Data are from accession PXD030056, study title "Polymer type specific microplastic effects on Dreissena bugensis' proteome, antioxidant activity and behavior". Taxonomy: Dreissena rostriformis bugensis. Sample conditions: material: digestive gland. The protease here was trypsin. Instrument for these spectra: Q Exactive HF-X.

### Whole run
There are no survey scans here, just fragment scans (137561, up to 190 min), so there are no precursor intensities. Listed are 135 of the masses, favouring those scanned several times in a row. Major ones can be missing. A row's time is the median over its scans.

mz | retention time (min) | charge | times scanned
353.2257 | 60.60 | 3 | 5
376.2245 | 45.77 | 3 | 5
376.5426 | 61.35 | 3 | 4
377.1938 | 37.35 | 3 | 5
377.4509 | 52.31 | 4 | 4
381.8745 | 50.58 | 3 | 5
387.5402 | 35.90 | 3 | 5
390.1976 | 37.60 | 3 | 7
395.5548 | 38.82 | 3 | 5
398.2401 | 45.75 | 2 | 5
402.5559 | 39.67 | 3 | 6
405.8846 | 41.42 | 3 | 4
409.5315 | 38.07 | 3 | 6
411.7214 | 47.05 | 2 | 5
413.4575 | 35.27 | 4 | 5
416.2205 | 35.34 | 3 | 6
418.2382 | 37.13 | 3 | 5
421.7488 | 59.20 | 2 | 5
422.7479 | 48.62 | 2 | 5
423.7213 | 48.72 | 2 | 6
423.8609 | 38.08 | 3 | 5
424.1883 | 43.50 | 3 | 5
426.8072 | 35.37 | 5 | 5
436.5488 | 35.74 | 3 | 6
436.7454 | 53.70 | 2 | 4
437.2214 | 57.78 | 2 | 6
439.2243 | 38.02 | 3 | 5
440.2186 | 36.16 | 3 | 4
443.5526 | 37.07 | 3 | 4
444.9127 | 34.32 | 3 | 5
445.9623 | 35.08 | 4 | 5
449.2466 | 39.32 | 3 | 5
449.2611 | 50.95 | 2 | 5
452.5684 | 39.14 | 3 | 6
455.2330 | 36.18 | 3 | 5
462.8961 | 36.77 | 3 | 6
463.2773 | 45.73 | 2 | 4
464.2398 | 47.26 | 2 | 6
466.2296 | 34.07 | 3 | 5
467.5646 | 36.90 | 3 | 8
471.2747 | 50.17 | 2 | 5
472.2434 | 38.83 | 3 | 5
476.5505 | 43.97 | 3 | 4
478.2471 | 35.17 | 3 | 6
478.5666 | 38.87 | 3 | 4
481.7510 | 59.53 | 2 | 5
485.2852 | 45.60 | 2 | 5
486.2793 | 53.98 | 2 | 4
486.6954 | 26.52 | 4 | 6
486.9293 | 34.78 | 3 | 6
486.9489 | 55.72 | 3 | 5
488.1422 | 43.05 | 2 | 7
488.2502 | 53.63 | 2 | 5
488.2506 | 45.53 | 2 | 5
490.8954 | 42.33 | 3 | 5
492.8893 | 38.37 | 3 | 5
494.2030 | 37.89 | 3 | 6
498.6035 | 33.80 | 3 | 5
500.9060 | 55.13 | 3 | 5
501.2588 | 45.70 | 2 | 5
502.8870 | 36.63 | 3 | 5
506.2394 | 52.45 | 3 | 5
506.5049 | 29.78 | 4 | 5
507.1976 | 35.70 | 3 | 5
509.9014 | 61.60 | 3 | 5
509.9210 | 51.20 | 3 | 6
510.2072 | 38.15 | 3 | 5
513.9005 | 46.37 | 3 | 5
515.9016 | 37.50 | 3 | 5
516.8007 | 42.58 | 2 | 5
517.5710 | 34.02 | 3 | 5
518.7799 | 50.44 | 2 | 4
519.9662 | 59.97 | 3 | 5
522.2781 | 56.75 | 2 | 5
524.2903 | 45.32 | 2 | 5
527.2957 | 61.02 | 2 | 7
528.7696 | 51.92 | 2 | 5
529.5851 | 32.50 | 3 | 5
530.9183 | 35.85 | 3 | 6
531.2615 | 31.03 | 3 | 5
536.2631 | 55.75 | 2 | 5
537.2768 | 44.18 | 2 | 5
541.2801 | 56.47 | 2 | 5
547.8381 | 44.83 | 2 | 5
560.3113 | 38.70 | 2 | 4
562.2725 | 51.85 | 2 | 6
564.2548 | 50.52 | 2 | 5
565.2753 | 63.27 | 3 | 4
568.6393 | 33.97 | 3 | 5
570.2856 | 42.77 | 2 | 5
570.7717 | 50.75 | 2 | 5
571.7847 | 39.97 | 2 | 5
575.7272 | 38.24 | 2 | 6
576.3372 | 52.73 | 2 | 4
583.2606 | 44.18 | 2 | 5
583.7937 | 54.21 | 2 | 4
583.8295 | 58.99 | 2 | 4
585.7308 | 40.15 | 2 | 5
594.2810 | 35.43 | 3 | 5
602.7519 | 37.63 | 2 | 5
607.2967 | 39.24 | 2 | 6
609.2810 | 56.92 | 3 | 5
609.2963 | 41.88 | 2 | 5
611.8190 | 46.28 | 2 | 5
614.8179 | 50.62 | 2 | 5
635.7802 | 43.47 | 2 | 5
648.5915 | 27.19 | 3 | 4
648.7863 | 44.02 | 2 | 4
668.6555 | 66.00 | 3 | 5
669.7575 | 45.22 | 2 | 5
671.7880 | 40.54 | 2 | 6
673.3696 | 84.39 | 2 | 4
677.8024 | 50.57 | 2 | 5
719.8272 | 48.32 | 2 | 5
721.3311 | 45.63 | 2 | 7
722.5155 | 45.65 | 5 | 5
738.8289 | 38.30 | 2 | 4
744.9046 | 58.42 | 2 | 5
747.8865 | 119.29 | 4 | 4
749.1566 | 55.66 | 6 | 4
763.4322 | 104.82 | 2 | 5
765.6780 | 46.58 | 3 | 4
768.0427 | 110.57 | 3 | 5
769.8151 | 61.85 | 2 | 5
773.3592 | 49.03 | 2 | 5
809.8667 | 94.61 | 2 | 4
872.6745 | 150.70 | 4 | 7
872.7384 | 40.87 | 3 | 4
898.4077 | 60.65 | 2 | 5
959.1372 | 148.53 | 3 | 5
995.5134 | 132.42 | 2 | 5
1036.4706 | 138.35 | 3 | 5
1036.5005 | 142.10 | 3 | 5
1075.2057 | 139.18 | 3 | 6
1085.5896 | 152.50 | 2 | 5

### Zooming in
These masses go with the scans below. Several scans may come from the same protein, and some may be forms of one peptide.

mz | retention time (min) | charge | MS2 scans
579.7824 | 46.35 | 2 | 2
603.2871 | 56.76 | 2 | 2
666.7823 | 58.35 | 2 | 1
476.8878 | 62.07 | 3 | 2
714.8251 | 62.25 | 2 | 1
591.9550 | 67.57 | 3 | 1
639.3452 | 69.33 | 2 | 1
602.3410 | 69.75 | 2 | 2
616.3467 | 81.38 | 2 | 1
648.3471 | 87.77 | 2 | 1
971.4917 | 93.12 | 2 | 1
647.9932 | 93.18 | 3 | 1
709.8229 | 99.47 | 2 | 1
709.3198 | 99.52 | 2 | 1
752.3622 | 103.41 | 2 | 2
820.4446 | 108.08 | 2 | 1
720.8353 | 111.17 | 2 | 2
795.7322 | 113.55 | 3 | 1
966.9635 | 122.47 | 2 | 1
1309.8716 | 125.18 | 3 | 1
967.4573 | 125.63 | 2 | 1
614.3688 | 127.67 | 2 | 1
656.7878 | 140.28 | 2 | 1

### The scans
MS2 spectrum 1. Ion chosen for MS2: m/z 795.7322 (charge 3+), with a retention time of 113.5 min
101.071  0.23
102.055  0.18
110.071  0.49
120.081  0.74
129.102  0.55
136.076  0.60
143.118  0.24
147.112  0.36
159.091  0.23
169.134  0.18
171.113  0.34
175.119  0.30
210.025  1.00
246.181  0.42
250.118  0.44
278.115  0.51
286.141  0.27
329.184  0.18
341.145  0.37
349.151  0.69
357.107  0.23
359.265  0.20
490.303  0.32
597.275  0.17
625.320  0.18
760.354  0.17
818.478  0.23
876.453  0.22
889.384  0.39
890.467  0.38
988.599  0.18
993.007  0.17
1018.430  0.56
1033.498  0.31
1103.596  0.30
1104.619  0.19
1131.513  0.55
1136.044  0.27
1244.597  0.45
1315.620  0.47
Shortlist:
1. LGDNSEQSEHALDGLTQVMIVK at M+1 (very high, 99%)
Protein: Translational activator GCN1 (DPMN_011178, A0A9D4S285, Dreissena polymorpha)
Fragment annotation:
immonium Q	101.071
immonium E	102.055
immonium H	110.071
y1-H2O	129.102
a2	143.118
y1	147.112
b2	171.113
y2	246.181
b3	286.141
int(TQV)	329.184
y3	359.265
y4	490.303
y7	818.478
y16-NH3++	876.453
y9	988.599
y18++	993.007
y10	1103.596
y21++	1136.044

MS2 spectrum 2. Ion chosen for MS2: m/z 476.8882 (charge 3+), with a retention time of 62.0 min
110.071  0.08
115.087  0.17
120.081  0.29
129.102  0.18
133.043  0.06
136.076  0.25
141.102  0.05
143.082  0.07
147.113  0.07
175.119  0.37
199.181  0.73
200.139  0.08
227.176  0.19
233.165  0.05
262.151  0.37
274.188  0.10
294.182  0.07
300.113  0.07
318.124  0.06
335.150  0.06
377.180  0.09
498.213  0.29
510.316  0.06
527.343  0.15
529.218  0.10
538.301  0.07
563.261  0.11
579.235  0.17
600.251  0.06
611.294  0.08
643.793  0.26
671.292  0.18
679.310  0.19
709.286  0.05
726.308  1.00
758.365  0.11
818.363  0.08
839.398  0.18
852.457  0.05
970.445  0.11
Shortlist:
1. AAC[Carbamidomethyl]RPDFVYC[Propionamide]R (moderate, 70%)
Protein: MAM and LDL-receptor class A domain-containing protein 2 (DPMN_011741, A0A9D4N149, Dreissena polymorpha), if the peptide is right
Fragment annotation:
a2	115.087
immonium F	120.081
immonium C(cam)	133.043
immonium Y	136.076
b2	143.082
y1	175.119
int(C[Carbamidomethyl]RPD)	529.218
y4	611.294
y9++	643.793
b6	671.292
y10++	679.310
y5	758.365
b7	818.363
y7	970.445

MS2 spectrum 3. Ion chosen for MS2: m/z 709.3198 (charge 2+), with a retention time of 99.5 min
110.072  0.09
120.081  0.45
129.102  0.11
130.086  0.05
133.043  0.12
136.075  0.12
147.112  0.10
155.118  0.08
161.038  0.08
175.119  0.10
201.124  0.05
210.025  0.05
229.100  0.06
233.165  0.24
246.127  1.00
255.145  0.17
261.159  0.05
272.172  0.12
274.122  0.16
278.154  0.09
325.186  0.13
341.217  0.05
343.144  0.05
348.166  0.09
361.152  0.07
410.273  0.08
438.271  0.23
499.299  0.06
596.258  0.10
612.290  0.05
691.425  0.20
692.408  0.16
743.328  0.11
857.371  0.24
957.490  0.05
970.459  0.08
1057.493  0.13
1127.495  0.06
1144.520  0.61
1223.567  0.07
Shortlist:
1. C[Carbamidomethyl]ISSLNFC[Carbamidomethyl]NFR (very high, 99%)
Protein: MAM and LDL-receptor class A domain-containing protein 2 (DPMN_011741, A0A9D4N149, Dreissena polymorpha)
Fragment annotation:
immonium F	120.081
a1	133.043
y1	175.119
int(IS)	201.124
a2	246.127
b2	274.122
b3-H2O	343.144
b3	361.152
y4	596.258
y5	743.328
y6	857.371
y7	970.459
y8	1057.493
y9-NH3	1127.495
y9	1144.520

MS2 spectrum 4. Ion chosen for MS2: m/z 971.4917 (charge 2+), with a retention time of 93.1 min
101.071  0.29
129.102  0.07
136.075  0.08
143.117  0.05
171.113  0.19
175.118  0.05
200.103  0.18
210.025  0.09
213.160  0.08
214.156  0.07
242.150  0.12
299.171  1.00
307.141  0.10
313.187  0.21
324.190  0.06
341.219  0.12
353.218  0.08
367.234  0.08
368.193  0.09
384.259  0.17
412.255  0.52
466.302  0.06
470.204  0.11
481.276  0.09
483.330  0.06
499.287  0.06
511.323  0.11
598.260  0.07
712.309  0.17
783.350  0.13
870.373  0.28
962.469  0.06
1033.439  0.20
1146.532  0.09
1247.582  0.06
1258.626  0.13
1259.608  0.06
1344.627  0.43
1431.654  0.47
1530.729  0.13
Shortlist:
1. VAQLVSPTLYSANQYC[Carbamidomethyl]K (very high, 99%)
Protein: MAM and LDL-receptor class A domain-containing protein 2 (DPMN_011741, A0A9D4N149, Dreissena polymorpha)
Fragment annotation:
immonium Q	101.071
y1-H2O	129.102
immonium Y	136.075
a2	143.117
b2	171.113
int(AQ)	200.103
int(LV)	213.160
int(QL-CO)	214.156
int(QL)	242.150
b3	299.171
y2	307.141
int(AQL)	313.187
int(QLV)	341.219
a4	384.259
b4	412.255
y3	470.204
a5	483.330
b5	511.323
y4	598.260
y5	712.309
y6	783.350
y7	870.373
p-H2O++	962.469
y8	1033.439
y9	1146.532
y10	1247.582
y11	1344.627
y12	1431.654
y13	1530.729

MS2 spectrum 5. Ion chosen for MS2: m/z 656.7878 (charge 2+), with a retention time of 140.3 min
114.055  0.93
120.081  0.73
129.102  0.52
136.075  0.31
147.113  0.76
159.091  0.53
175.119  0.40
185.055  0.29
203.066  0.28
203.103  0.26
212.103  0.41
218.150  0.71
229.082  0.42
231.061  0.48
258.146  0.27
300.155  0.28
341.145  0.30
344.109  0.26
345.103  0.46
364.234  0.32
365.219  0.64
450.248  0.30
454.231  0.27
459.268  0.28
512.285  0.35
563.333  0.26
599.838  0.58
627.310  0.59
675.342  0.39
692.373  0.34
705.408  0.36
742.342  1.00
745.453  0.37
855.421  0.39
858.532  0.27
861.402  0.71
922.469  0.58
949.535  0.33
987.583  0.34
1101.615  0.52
Shortlist:
1. [Acetyl]-ADDNLDDFFAK (very high, 99%)
Protein: Protein CDV3 homolog (DPMN_074835, A0A9D4BLX9, Dreissena polymorpha)
Fragment annotation:
b1	114.055
immonium F	120.081
y1-H2O	129.102
y1	147.113
y2	218.150
b2	229.082
b3	344.109
int(DDN)	345.103
y3	365.219
y4	512.285
y5	627.310
y6	742.342
y7	855.421

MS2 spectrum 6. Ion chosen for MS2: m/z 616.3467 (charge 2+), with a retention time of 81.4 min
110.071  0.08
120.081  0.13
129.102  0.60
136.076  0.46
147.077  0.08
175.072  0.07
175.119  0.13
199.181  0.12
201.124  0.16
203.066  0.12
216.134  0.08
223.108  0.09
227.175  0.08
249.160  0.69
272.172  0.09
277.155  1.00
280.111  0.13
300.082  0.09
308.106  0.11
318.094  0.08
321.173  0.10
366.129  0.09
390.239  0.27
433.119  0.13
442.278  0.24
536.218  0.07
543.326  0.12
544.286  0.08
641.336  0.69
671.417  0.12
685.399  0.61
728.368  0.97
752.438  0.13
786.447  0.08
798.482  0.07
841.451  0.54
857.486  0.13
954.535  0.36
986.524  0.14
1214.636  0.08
Shortlist:
1. LYLISPGSQPR at M+1 (very high, 99%)
Protein: MAM and LDL-receptor class A domain-containing protein 2 (DPMN_011741, A0A9D4N149, Dreissena polymorpha)
Fragment annotation:
immonium Y	136.076
y1	175.119
int(LI-CO)	199.181
int(IS)	201.124
int(LI)	227.175
a2	249.160
y2	272.172
b2	277.155
y6++	321.173
b3	390.239
y5	544.286
y6	641.336
y7	728.368
y8	841.451
y9	954.535

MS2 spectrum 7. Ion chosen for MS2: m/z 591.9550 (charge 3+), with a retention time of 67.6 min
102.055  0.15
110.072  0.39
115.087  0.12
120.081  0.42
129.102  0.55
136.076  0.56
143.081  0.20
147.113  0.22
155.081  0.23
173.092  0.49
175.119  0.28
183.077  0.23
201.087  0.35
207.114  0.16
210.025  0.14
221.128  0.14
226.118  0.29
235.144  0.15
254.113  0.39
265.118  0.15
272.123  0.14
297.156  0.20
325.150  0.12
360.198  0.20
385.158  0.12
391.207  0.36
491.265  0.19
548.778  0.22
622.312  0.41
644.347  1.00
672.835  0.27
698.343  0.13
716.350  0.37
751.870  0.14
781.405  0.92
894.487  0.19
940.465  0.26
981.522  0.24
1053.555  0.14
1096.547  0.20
Shortlist:
1. EAAASTFDSLHGNIGQR (very high, 99%)
Protein: Translational activator GCN1 (DPMN_011178, A0A9D4S285, Dreissena polymorpha)
Fragment annotation:
a1	102.055
immonium H	110.072
int(AA-CO)	115.087
immonium F	120.081
int(AA)	143.081
a2	173.092
y1	175.119
b2-H2O	183.077
b2	201.087
b3-H2O	254.113
b3	272.123
b4-H2O	325.150
y3	360.198
y7++	391.207
y9++	491.265
y10++	548.778
y11++	622.312
y6	644.347
y12++	672.835
y13++	716.350
y14++	751.870
y7	781.405
y8	894.487
y9	981.522
y10	1096.547

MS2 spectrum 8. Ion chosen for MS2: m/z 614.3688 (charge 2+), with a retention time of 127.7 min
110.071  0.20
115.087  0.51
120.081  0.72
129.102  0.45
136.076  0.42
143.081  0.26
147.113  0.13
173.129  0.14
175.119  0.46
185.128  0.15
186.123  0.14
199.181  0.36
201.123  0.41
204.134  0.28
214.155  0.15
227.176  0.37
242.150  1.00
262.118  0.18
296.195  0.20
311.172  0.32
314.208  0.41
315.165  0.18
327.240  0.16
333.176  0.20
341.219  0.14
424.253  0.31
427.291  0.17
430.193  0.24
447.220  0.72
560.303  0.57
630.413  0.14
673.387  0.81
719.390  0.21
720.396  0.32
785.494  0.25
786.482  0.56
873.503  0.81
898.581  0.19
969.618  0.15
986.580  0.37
Shortlist:
1. AGIISILINEGK (very high, 99%)
Protein: Tyrosine-protein kinase (DPMN_064940, A0A9D4CD60, Dreissena polymorpha)
Fragment annotation:
y1-H2O	129.102
y1	147.113
int(IS-CO)	173.129
y2-H2O	186.123
int(II-CO)	199.181
int(IS)	201.123
y2	204.134
a3	214.155
int(II)	227.176
b3	242.150
int(IIS-H2O)	296.195
int(IIS)	314.208
y3-H2O	315.165
y3	333.176
int(LIN)	341.219
b5-H2O	424.253
int(IISI)	427.291
y4-NH3	430.193
y4	447.220
y5	560.303
y6	673.387
y8	873.503
y9	986.580

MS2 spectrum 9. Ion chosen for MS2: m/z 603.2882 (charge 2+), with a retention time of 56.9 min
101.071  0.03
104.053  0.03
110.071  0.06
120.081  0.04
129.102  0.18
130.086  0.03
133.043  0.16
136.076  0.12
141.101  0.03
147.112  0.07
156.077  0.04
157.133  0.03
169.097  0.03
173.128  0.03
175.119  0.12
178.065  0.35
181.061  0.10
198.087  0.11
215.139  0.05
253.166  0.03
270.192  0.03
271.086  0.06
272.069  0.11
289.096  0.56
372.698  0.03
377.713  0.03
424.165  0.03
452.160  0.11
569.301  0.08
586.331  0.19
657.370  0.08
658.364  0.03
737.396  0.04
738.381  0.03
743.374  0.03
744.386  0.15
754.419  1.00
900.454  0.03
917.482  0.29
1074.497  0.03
Shortlist:
1. C[Carbamidomethyl]QYPAPNSLR (very high, 99%)
Protein: MAM and LDL-receptor class A domain-containing protein 2 (DPMN_011741, A0A9D4N149, Dreissena polymorpha)
Fragment annotation:
immonium Q	101.071
a1	133.043
immonium Y	136.076
int(PA-CO)	141.101
int(PA)	169.097
y1	175.119
y2-H2O	270.192
b2-H2O	271.086
b2-NH3	272.069
b2	289.096
y7++	377.713
a3	424.165
b3	452.160
y5-NH3	569.301
y5	586.331
y6	657.370
y7-NH3	737.396
y7	754.419
y8-NH3	900.454
y8	917.482

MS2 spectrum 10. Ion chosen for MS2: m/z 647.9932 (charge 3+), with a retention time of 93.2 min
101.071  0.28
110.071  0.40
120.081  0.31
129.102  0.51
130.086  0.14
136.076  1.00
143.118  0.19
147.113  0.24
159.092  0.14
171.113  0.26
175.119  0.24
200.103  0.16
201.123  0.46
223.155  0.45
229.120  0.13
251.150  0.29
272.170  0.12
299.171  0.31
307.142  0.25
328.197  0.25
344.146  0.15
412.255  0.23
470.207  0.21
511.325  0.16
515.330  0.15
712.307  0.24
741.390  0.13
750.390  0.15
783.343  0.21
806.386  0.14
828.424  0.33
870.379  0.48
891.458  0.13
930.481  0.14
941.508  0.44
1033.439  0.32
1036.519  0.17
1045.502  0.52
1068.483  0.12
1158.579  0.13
Same neutral mass as scan 4, at another charge and at about the same time. Shared peaks include scan 4's b4, b5, y2, y3, y5, y6, y7 and y8.
Shortlist:
1. VAQLVSPTLYSANQYC[Carbamidomethyl]K (very high, 99%)
Protein: MAM and LDL-receptor class A domain-containing protein 2 (DPMN_011741, A0A9D4N149, Dreissena polymorpha)
Fragment annotation:
immonium Q	101.071
y1-H2O	129.102
y1-NH3	130.086
immonium Y	136.076
a2	143.118
y1	147.113
b2	171.113
b3	299.171
y2	307.142
b4	412.255
y3	470.207
b5	511.325
y5	712.307
y6	783.343
y7	870.379
y8	1033.439

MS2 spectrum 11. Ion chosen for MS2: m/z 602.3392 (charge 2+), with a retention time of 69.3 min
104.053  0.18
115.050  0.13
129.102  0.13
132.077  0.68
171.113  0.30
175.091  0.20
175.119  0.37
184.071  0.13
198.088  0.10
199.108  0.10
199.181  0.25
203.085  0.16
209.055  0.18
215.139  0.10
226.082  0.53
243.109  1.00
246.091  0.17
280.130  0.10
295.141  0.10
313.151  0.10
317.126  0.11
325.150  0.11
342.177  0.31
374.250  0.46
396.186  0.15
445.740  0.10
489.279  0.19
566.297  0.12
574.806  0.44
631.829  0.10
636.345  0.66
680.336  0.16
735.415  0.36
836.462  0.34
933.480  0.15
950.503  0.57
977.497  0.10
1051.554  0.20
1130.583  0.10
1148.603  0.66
Shortlist:
1. LISPIYNQAGK (high, 90%)
Protein: MAM and LDL-receptor class A domain-containing protein 2 (DPMN_011741, A0A9D4N149, Dreissena polymorpha)
Fragment annotation:
y1-H2O	129.102
a2	199.181
y8++	445.740
y6	680.336
y9	977.497
Probably mixed in: NQVAMNPTNTVFDAKR (3+), giving y1 175.119, b2 243.109, b3 342.177, y3 374.250, y4 489.279, y5 636.345, y6 735.415, y7 836.462, y8 950.503, y9 1051.554, y10 1148.603

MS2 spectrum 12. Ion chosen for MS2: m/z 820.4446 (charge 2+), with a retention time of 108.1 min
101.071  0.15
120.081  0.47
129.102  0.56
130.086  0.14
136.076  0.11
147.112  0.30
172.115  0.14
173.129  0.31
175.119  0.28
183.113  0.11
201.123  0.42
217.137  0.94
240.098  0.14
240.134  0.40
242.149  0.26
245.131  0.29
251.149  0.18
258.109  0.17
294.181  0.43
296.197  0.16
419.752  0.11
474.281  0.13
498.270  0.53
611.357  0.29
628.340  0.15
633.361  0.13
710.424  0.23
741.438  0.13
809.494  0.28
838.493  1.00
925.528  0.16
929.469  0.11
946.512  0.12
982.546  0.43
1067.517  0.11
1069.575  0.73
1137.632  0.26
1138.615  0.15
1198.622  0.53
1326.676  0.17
Shortlist:
1. LSIQESGSPPAVLWR (very high, 99%)
Protein: MAM and LDL-receptor class A domain-containing protein 2 (DPMN_011741, A0A9D4N149, Dreissena polymorpha)
Fragment annotation:
immonium Q	101.071
a2	173.129
y1	175.119
b2-H2O	183.113
b2	201.123
int(QE-H2O)	240.098
int(IQ)	242.149
int(QE)	258.109
b3-H2O	296.197
y7++	419.752
y3	474.281
y6	741.438
y7	838.493
y8	925.528
y9	982.546
y10	1069.575
y11	1198.622
y12	1326.676

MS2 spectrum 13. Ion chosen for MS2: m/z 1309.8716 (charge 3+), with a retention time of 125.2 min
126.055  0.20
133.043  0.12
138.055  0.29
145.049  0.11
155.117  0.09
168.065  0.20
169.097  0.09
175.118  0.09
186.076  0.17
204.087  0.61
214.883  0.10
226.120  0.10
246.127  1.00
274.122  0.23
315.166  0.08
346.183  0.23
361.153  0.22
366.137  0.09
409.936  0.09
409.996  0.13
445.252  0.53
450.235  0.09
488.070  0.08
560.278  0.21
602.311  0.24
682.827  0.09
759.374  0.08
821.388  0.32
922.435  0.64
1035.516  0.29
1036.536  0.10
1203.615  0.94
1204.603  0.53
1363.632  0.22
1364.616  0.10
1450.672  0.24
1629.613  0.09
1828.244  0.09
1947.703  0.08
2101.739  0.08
Against scan 3, the neutral mass is about 2509.97 Da heavier. The peaks in common include that scan's b2, b3 and y1.
Shortlist:
1. C[Carbamidomethyl]ISSLNFC[Carbamidomethyl]NFRDDC[Carbamidomethyl]GDNSDEASC[Carbamidomethyl]PALTNFDVGNR (high, 90%)
Protein: MAM and LDL-receptor class A domain-containing protein 2 (DPMN_011741, A0A9D4N149, Dreissena polymorpha)
Fragment annotation:
a1	133.043
int(PA)	169.097
y1	175.118
a2	246.127
b2	274.122
int(SLN)	315.166
y3	346.183
b3	361.153
y4	445.252
y5	560.278
y11++	602.311
y7	821.388
y8	922.435
y9	1035.516
y11	1203.615
y12	1363.632
y13	1450.672

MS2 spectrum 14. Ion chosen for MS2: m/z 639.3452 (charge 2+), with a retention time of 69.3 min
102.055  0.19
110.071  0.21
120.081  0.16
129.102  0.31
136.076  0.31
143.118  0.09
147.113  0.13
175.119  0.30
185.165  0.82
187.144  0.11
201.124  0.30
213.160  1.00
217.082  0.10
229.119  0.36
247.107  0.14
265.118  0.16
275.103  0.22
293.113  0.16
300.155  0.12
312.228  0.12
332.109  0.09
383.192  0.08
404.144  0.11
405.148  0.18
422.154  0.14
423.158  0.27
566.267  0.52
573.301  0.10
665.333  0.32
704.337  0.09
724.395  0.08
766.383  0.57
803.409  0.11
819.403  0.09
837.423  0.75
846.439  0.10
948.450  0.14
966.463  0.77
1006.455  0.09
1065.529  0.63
Shortlist:
1. VIVEATVGNGYR (very high, 99%)
Protein: MAM and LDL-receptor class A domain-containing protein 2 (DPMN_011741, A0A9D4N149, Dreissena polymorpha)
Fragment annotation:
immonium E	102.055
immonium Y	136.076
y1	175.119
a2	185.165
int(TV)	201.124
b2	213.160
int(VE)	229.119
int(VEA)	300.155
b3	312.228
y5	566.267
y6	665.333
y7	766.383
y8-H2O	819.403
y8	837.423
y9-H2O	948.450
y9	966.463
y10	1065.529

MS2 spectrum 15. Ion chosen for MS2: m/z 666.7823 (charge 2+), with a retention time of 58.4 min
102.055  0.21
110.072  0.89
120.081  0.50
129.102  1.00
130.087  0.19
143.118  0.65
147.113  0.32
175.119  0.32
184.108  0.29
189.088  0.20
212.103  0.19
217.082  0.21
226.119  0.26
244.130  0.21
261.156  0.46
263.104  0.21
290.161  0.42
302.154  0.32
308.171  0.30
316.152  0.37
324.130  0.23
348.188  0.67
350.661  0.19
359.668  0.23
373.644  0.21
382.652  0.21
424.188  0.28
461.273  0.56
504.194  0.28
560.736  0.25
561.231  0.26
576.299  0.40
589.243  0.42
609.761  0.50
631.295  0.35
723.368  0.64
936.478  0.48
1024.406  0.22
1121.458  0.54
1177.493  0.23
Shortlist:
1. NPPNSNMC[Carbamidomethyl]GWR (high, 90%)
Protein: MAM and LDL-receptor class A domain-containing protein 2 (DPMN_011741, A0A9D4N149, Dreissena polymorpha)
Fragment annotation:
y1	175.119
a2	184.108
b2	212.103
y8-NH3++	504.194
y9++	561.231
y10++	609.761
y8	1024.406
y9	1121.458
Probably mixed in: GIHGEHSESEGGVFDLSNK (3+), giving y1 147.113, y2 261.156, b3 308.171, y3 348.188, y4 461.273, y5 576.299, b6 631.295, y6 723.368, y9 936.478

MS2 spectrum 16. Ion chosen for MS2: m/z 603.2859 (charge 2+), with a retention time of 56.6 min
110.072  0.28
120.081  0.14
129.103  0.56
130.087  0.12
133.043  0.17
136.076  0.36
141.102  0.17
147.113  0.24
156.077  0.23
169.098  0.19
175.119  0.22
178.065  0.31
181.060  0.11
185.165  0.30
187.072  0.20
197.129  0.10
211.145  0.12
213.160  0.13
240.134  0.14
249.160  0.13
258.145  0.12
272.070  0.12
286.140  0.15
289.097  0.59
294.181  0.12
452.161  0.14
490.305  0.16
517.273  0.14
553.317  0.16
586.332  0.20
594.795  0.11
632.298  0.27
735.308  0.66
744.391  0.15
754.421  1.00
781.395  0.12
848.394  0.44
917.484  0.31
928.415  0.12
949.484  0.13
The same precursor as scan 9 and at about the same time. Recurring here: scan 9's b2, b3, y1, y5, y7 and y8.
Shortlist:
1. C[Carbamidomethyl]QYPAPNSLR (high, 90%)
Protein: MAM and LDL-receptor class A domain-containing protein 2 (DPMN_011741, A0A9D4N149, Dreissena polymorpha)
Fragment annotation:
a1	133.043
immonium Y	136.076
y1	175.119
b2-NH3	272.070
b2	289.097
b3	452.161
y5	586.332
y7	754.421
y8	917.484

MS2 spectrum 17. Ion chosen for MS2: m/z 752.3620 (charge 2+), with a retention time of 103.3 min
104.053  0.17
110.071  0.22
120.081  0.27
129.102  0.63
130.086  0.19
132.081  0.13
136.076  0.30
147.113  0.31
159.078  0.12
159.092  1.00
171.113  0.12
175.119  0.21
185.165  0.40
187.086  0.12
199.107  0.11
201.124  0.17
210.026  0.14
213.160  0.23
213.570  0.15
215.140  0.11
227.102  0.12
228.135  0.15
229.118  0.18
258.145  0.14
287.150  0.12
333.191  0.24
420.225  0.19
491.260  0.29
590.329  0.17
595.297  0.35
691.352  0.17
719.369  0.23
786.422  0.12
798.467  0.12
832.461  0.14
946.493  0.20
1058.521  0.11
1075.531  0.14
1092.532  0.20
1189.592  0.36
Shortlist:
1. AGWNENLEVASWK (very high, 99%)
Protein: Uncharacterized protein (DPMN_110662, A0A9D4KCF2, Dreissena polymorpha)
Fragment annotation:
y1-H2O	129.102
y1-NH3	130.086
y1	147.113
int(AS)	159.078
immonium W	159.092
int(VA)	171.113
int(EV-CO)	201.124
int(NL)	228.135
int(EV)	229.118
int(VAS)	258.145
a3	287.150
y2	333.191
y3	420.225
y4	491.260
y5	590.329
y10++	595.297
y6	719.369
y7	832.461
y8	946.493
y9-NH3	1058.521
y9	1075.531
y10	1189.592

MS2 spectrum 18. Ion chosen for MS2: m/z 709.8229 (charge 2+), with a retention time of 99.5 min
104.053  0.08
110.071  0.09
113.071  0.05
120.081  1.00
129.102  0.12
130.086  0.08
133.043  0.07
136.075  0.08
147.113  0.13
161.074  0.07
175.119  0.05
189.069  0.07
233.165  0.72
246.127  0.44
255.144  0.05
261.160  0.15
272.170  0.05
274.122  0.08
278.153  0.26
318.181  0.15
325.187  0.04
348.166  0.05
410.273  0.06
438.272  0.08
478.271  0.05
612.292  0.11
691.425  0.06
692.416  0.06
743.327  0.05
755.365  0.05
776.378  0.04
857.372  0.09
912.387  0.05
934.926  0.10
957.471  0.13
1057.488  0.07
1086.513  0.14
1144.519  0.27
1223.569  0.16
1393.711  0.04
Shortlist:
1. C[Carbamidomethyl]ISSLNFC[Carbamidomethyl]NFR at M+1 (moderate, 80%)
Protein: MAM and LDL-receptor class A domain-containing protein 2 (DPMN_011741, A0A9D4N149, Dreissena polymorpha), if the peptide is right
Fragment annotation:
immonium F	120.081
a1	133.043
y1	175.119
a2	246.127
b2	274.122
y5	743.327
y6	857.372
y8	1057.488
y9	1144.519

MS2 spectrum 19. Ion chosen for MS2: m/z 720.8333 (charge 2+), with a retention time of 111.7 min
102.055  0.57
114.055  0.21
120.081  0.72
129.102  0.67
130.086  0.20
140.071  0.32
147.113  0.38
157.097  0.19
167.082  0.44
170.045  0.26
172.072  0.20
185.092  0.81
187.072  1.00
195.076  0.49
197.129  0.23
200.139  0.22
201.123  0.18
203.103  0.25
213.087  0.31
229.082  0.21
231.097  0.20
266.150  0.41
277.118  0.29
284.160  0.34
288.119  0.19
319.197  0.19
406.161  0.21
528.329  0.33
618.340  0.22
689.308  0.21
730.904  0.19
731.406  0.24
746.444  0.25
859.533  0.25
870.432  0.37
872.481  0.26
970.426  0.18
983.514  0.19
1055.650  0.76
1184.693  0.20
Against scan 5, the neutral mass is about 128.09 Da heavier. Shared peaks include that scan's b1, b2 and y1. Moved by the same mass: scan 5's y6 to 870.432 (y7 here), y7 to 983.514 (y8 here).
Shortlist:
1. [Acetyl]-ADDNLDDFFAKK (high, 90%)
Protein: Protein CDV3 homolog (DPMN_074835, A0A9D4BLX9, Dreissena polymorpha)
Fragment annotation:
b1	114.055
immonium F	120.081
y1-H2O	129.102
y1-NH3	130.086
y1	147.113
b2	229.082
y7	870.432
y8	983.514

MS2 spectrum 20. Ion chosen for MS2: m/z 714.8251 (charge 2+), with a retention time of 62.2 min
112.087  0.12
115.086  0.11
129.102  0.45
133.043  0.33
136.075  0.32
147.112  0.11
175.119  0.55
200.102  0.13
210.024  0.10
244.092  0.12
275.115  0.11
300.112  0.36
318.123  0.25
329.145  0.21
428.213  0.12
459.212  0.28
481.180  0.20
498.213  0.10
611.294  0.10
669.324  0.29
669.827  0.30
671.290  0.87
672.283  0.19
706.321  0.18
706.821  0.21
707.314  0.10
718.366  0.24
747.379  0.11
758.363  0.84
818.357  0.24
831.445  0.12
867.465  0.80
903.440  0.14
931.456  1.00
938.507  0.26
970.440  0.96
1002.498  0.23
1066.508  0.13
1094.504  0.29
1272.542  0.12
Shortlist: unidentified

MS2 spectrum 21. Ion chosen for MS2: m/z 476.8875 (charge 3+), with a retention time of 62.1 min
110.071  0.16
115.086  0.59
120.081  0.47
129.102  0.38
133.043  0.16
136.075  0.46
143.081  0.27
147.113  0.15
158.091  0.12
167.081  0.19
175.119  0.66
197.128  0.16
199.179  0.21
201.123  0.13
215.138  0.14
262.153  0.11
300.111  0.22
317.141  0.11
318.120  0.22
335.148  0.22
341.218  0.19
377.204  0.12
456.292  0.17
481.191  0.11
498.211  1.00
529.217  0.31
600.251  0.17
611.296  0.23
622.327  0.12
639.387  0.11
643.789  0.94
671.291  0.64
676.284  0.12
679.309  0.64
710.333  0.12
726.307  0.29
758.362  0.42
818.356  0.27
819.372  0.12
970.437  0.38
Shortlist:
1. AAC[Carbamidomethyl]RPDFVYC[Propionamide]R (moderate, 70%)
Protein: MAM and LDL-receptor class A domain-containing protein 2 (DPMN_011741, A0A9D4N149, Dreissena polymorpha), if the peptide is right
Fragment annotation:
a2	115.086
immonium F	120.081
immonium C(cam)	133.043
immonium Y	136.075
b2	143.081
y1-NH3	158.091
y1	175.119
int(C[Carbamidomethyl]RPD)	529.217
y4	611.296
y9++	643.789
b6	671.291
y10++	679.309
y5	758.362
b7	818.356
y7	970.437

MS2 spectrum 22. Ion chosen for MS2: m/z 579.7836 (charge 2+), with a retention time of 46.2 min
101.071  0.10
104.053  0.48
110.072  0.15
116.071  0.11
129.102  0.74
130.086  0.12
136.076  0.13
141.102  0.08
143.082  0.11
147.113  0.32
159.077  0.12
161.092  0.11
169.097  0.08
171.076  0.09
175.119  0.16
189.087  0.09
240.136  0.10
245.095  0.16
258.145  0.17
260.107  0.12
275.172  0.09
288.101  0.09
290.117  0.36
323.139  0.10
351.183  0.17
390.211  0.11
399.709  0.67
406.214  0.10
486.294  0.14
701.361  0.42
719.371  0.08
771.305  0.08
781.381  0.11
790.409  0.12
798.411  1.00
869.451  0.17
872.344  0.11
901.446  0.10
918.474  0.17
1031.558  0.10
Shortlist:
1. SAMAPPVDNTR (very high, 99%)
Protein: MAM and LDL-receptor class A domain-containing protein 2 (DPMN_011741, A0A9D4N149, Dreissena polymorpha)
Fragment annotation:
immonium M	104.053
int(AP-CO)	141.102
b2	159.077
int(AP)	169.097
y1	175.119
b3	290.117
y6++	351.183
y3	390.211
y7++	399.709
y6	701.361
y7-NH3	781.381
y7	798.411
y8	869.451

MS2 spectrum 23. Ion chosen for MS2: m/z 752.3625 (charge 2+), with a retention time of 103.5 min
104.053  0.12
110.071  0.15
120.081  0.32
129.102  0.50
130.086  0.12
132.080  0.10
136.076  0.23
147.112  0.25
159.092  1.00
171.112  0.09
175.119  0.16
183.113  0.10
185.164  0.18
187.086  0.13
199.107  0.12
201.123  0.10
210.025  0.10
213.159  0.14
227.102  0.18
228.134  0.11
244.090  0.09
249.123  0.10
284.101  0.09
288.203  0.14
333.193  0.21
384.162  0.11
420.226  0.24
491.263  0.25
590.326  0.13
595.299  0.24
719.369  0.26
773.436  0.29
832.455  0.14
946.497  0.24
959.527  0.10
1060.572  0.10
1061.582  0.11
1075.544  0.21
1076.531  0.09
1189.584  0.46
The same precursor as scan 17 and at about the same time. Shared peaks include scan 17's y4, y5, y6, y7, y8, y9, y10 and y10++.
Shortlist:
1. AGWNENLEVASWK (very high, 99%)
Protein: Uncharacterized protein (DPMN_110662, A0A9D4KCF2, Dreissena polymorpha)
Fragment annotation:
y1-H2O	129.102
y1-NH3	130.086
y1	147.112
immonium W	159.092
int(VA)	171.112
int(NL)	228.134
y2	333.193
y3	420.226
y4	491.263
y5	590.326
y10++	595.299
y6	719.369
y7	832.455
y8	946.497
y9	1075.544
y10	1189.584

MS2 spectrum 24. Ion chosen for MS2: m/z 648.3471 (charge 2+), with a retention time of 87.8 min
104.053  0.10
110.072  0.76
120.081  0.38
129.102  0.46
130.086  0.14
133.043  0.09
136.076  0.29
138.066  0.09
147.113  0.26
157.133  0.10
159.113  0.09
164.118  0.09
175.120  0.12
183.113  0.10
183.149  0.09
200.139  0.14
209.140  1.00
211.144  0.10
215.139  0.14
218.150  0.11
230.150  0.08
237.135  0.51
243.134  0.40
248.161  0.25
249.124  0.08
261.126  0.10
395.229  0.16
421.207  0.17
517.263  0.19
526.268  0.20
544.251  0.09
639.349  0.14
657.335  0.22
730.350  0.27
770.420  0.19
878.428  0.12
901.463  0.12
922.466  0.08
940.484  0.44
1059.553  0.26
Shortlist:
1. HVGSYIIMFTK (very high, 99%)
Protein: MAM and LDL-receptor class A domain-containing protein 2 (DPMN_011741, A0A9D4N149, Dreissena polymorpha)
Fragment annotation:
immonium M	104.053
immonium H	110.072
immonium F	120.081
y1-H2O	129.102
y1-NH3	130.086
immonium Y	136.076
y1	147.113
a2	209.140
y2-H2O	230.150
b2	237.135
y2	248.161
int(FT)	249.124
y3	395.229
int(GSYI)	421.207
y4	526.268
b5	544.251
y5	639.349
b6	657.335
b7	770.420
b8	901.463
y9	1059.553

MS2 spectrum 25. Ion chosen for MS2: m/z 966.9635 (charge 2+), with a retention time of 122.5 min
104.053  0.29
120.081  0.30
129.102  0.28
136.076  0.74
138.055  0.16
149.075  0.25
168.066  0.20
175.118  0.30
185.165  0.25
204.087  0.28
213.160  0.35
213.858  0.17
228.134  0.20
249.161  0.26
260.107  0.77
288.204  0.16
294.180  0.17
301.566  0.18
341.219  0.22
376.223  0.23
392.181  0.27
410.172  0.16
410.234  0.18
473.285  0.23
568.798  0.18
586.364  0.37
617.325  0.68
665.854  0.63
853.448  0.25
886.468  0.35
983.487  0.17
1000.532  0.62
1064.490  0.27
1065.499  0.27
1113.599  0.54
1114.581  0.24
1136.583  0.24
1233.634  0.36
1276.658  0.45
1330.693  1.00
Shortlist:
1. MQFSYYLNGQDIGQLR (very high, 99%)
Protein: MAM and LDL-receptor class A domain-containing protein 2 (DPMN_011741, A0A9D4N149, Dreissena polymorpha)
Fragment annotation:
immonium M	104.053
immonium F	120.081
immonium Y	136.076
y1	175.118
int(LN)	228.134
b2	260.107
y2	288.204
y4	473.285
y5	586.364
y8	886.468
y9-NH3	983.487
y9	1000.532
y10	1113.599
y11	1276.658

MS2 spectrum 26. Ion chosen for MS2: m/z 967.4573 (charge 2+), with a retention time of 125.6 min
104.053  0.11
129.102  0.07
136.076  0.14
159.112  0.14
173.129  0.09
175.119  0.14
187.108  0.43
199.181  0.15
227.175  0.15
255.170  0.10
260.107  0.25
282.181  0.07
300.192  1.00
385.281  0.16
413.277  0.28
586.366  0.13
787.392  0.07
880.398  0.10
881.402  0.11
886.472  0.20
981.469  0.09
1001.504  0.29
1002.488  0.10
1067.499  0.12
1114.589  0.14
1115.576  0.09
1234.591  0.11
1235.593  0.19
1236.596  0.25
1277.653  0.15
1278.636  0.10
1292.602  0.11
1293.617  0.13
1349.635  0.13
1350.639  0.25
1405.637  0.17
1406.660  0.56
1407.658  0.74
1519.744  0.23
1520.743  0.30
Against scan 25, this peptide measures about 0.99 Da heavier. Shared peaks include scan 25's b2, y1, y5 and y8. Moved by the same mass: scan 25's y9 to 1001.504, y10 to 1114.589, y11 to 1277.653.
Shortlist:
1. MQFSYYLN[Deamidated]GQDIGQLR (high, 90%)
Protein: MAM and LDL-receptor class A domain-containing protein 2 (DPMN_011741, A0A9D4N149, Dreissena polymorpha)
Fragment annotation:
immonium M	104.053
immonium Y	136.076
y1	175.119
b2	260.107
y5	586.366
y8	886.472
y9	1001.504
y10	1114.589
y11	1277.653

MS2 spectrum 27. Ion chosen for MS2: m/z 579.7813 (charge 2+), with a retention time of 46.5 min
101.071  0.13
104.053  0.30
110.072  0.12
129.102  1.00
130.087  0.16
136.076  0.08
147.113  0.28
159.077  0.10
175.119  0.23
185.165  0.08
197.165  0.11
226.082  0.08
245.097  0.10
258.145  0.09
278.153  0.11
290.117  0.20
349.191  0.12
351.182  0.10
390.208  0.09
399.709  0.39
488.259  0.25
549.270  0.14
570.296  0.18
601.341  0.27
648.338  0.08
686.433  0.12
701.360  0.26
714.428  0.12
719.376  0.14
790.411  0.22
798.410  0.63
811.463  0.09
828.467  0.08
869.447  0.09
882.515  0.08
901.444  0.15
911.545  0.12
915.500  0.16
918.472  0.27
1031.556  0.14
The same precursor as scan 22 and at about the same time. The peaks in common include that scan's b3, y1, y3, y6, y6++, y7, y7++ and y8.
Shortlist:
1. SAMAPPVDNTR (very high, 99%)
Protein: MAM and LDL-receptor class A domain-containing protein 2 (DPMN_011741, A0A9D4N149, Dreissena polymorpha)
Fragment annotation:
immonium M	104.053
b2	159.077
y1	175.119
b3	290.117
y6++	351.182
y3	390.208
y7++	399.709
y6	701.360
y7	798.410
y8	869.447

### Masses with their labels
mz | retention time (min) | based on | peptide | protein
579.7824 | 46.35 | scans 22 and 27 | SAMAPPVDNTR | MAM and LDL-receptor class A domain-containing protein 2 (A0A9D4N149)
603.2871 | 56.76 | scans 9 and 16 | C[Carbamidomethyl]QYPAPNSLR | MAM and LDL-receptor class A domain-containing protein 2 (A0A9D4N149)
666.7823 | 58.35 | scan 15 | NPPNSNMC[Carbamidomethyl]GWR | MAM and LDL-receptor class A domain-containing protein 2 (A0A9D4N149)
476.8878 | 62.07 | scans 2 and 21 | AAC[Carbamidomethyl]RPDFVYC[Propionamide]R (uncertain) | MAM and LDL-receptor class A domain-containing protein 2 (A0A9D4N149), if the peptide is right
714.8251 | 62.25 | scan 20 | unassigned | -
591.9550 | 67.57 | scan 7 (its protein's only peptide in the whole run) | EAAASTFDSLHGNIGQR | Translational activator GCN1 (A0A9D4S285) (rests on one peptide)
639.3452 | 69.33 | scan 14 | VIVEATVGNGYR | MAM and LDL-receptor class A domain-containing protein 2 (A0A9D4N149)
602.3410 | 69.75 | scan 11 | LISPIYNQAGK | MAM and LDL-receptor class A domain-containing protein 2 (A0A9D4N149)
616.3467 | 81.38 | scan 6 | LYLISPGSQPR at M+1 | MAM and LDL-receptor class A domain-containing protein 2 (A0A9D4N149)
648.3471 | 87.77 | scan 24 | HVGSYIIMFTK | MAM and LDL-receptor class A domain-containing protein 2 (A0A9D4N149)
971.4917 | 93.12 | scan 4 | VAQLVSPTLYSANQYC[Carbamidomethyl]K | MAM and LDL-receptor class A domain-containing protein 2 (A0A9D4N149)
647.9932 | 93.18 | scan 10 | VAQLVSPTLYSANQYC[Carbamidomethyl]K | MAM and LDL-receptor class A domain-containing protein 2 (A0A9D4N149)
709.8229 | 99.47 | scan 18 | C[Carbamidomethyl]ISSLNFC[Carbamidomethyl]NFR at M+1 (uncertain) | MAM and LDL-receptor class A domain-containing protein 2 (A0A9D4N149), if the peptide is right
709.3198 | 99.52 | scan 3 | C[Carbamidomethyl]ISSLNFC[Carbamidomethyl]NFR | MAM and LDL-receptor class A domain-containing protein 2 (A0A9D4N149)
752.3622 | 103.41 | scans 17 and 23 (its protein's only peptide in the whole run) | AGWNENLEVASWK | Uncharacterized protein (A0A9D4KCF2) (rests on one peptide)
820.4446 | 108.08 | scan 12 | LSIQESGSPPAVLWR | MAM and LDL-receptor class A domain-containing protein 2 (A0A9D4N149)
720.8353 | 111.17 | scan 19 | [Acetyl]-ADDNLDDFFAKK | Protein CDV3 homolog (A0A9D4BLX9)
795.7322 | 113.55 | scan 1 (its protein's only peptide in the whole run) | LGDNSEQSEHALDGLTQVMIVK at M+1 | Translational activator GCN1 (A0A9D4S285) (rests on one peptide)
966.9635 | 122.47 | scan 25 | MQFSYYLNGQDIGQLR | MAM and LDL-receptor class A domain-containing protein 2 (A0A9D4N149)
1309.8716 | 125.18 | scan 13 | C[Carbamidomethyl]ISSLNFC[Carbamidomethyl]NFRDDC[Carbamidomethyl]GDNSDEASC[Carbamidomethyl]PALTNFDVGNR | MAM and LDL-receptor class A domain-containing protein 2 (A0A9D4N149)
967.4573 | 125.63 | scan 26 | MQFSYYLN[Deamidated]GQDIGQLR | MAM and LDL-receptor class A domain-containing protein 2 (A0A9D4N149)
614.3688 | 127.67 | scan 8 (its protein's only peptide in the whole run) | AGIISILINEGK | Tyrosine-protein kinase (A0A9D4CD60) (rests on one peptide)
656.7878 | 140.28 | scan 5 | [Acetyl]-ADDNLDDFFAK | Protein CDV3 homolog (A0A9D4BLX9)

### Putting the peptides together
- Scans 1 and 7: 2 peptides of Translational activator GCN1 (DPMN_011178, A0A9D4S285, Dreissena polymorpha). These scans cover residues 24-40 and 53-74 of its 92 residues.
- Scans 3, 4, 6, 9, 10, 11, 12, 13, 14, 15, 16, 22, 24, 25, 26 and 27: 12 peptides of MAM and LDL-receptor class A domain-containing protein 2 (DPMN_011741, A0A9D4N149, Dreissena polymorpha). These scans cover residues 58-68, 307-318, 363-396, 452-462, 854-864, 886-933, 952-962, 1697-1707 and 2267-2276 of its 2497 residues. Scans 2, 18 and 21 may belong here too.
- Scans 5 and 19: 2 peptides of Protein CDV3 homolog (DPMN_074835, A0A9D4BLX9, Dreissena polymorpha). These scans cover residues 2-13 of its 257 residues.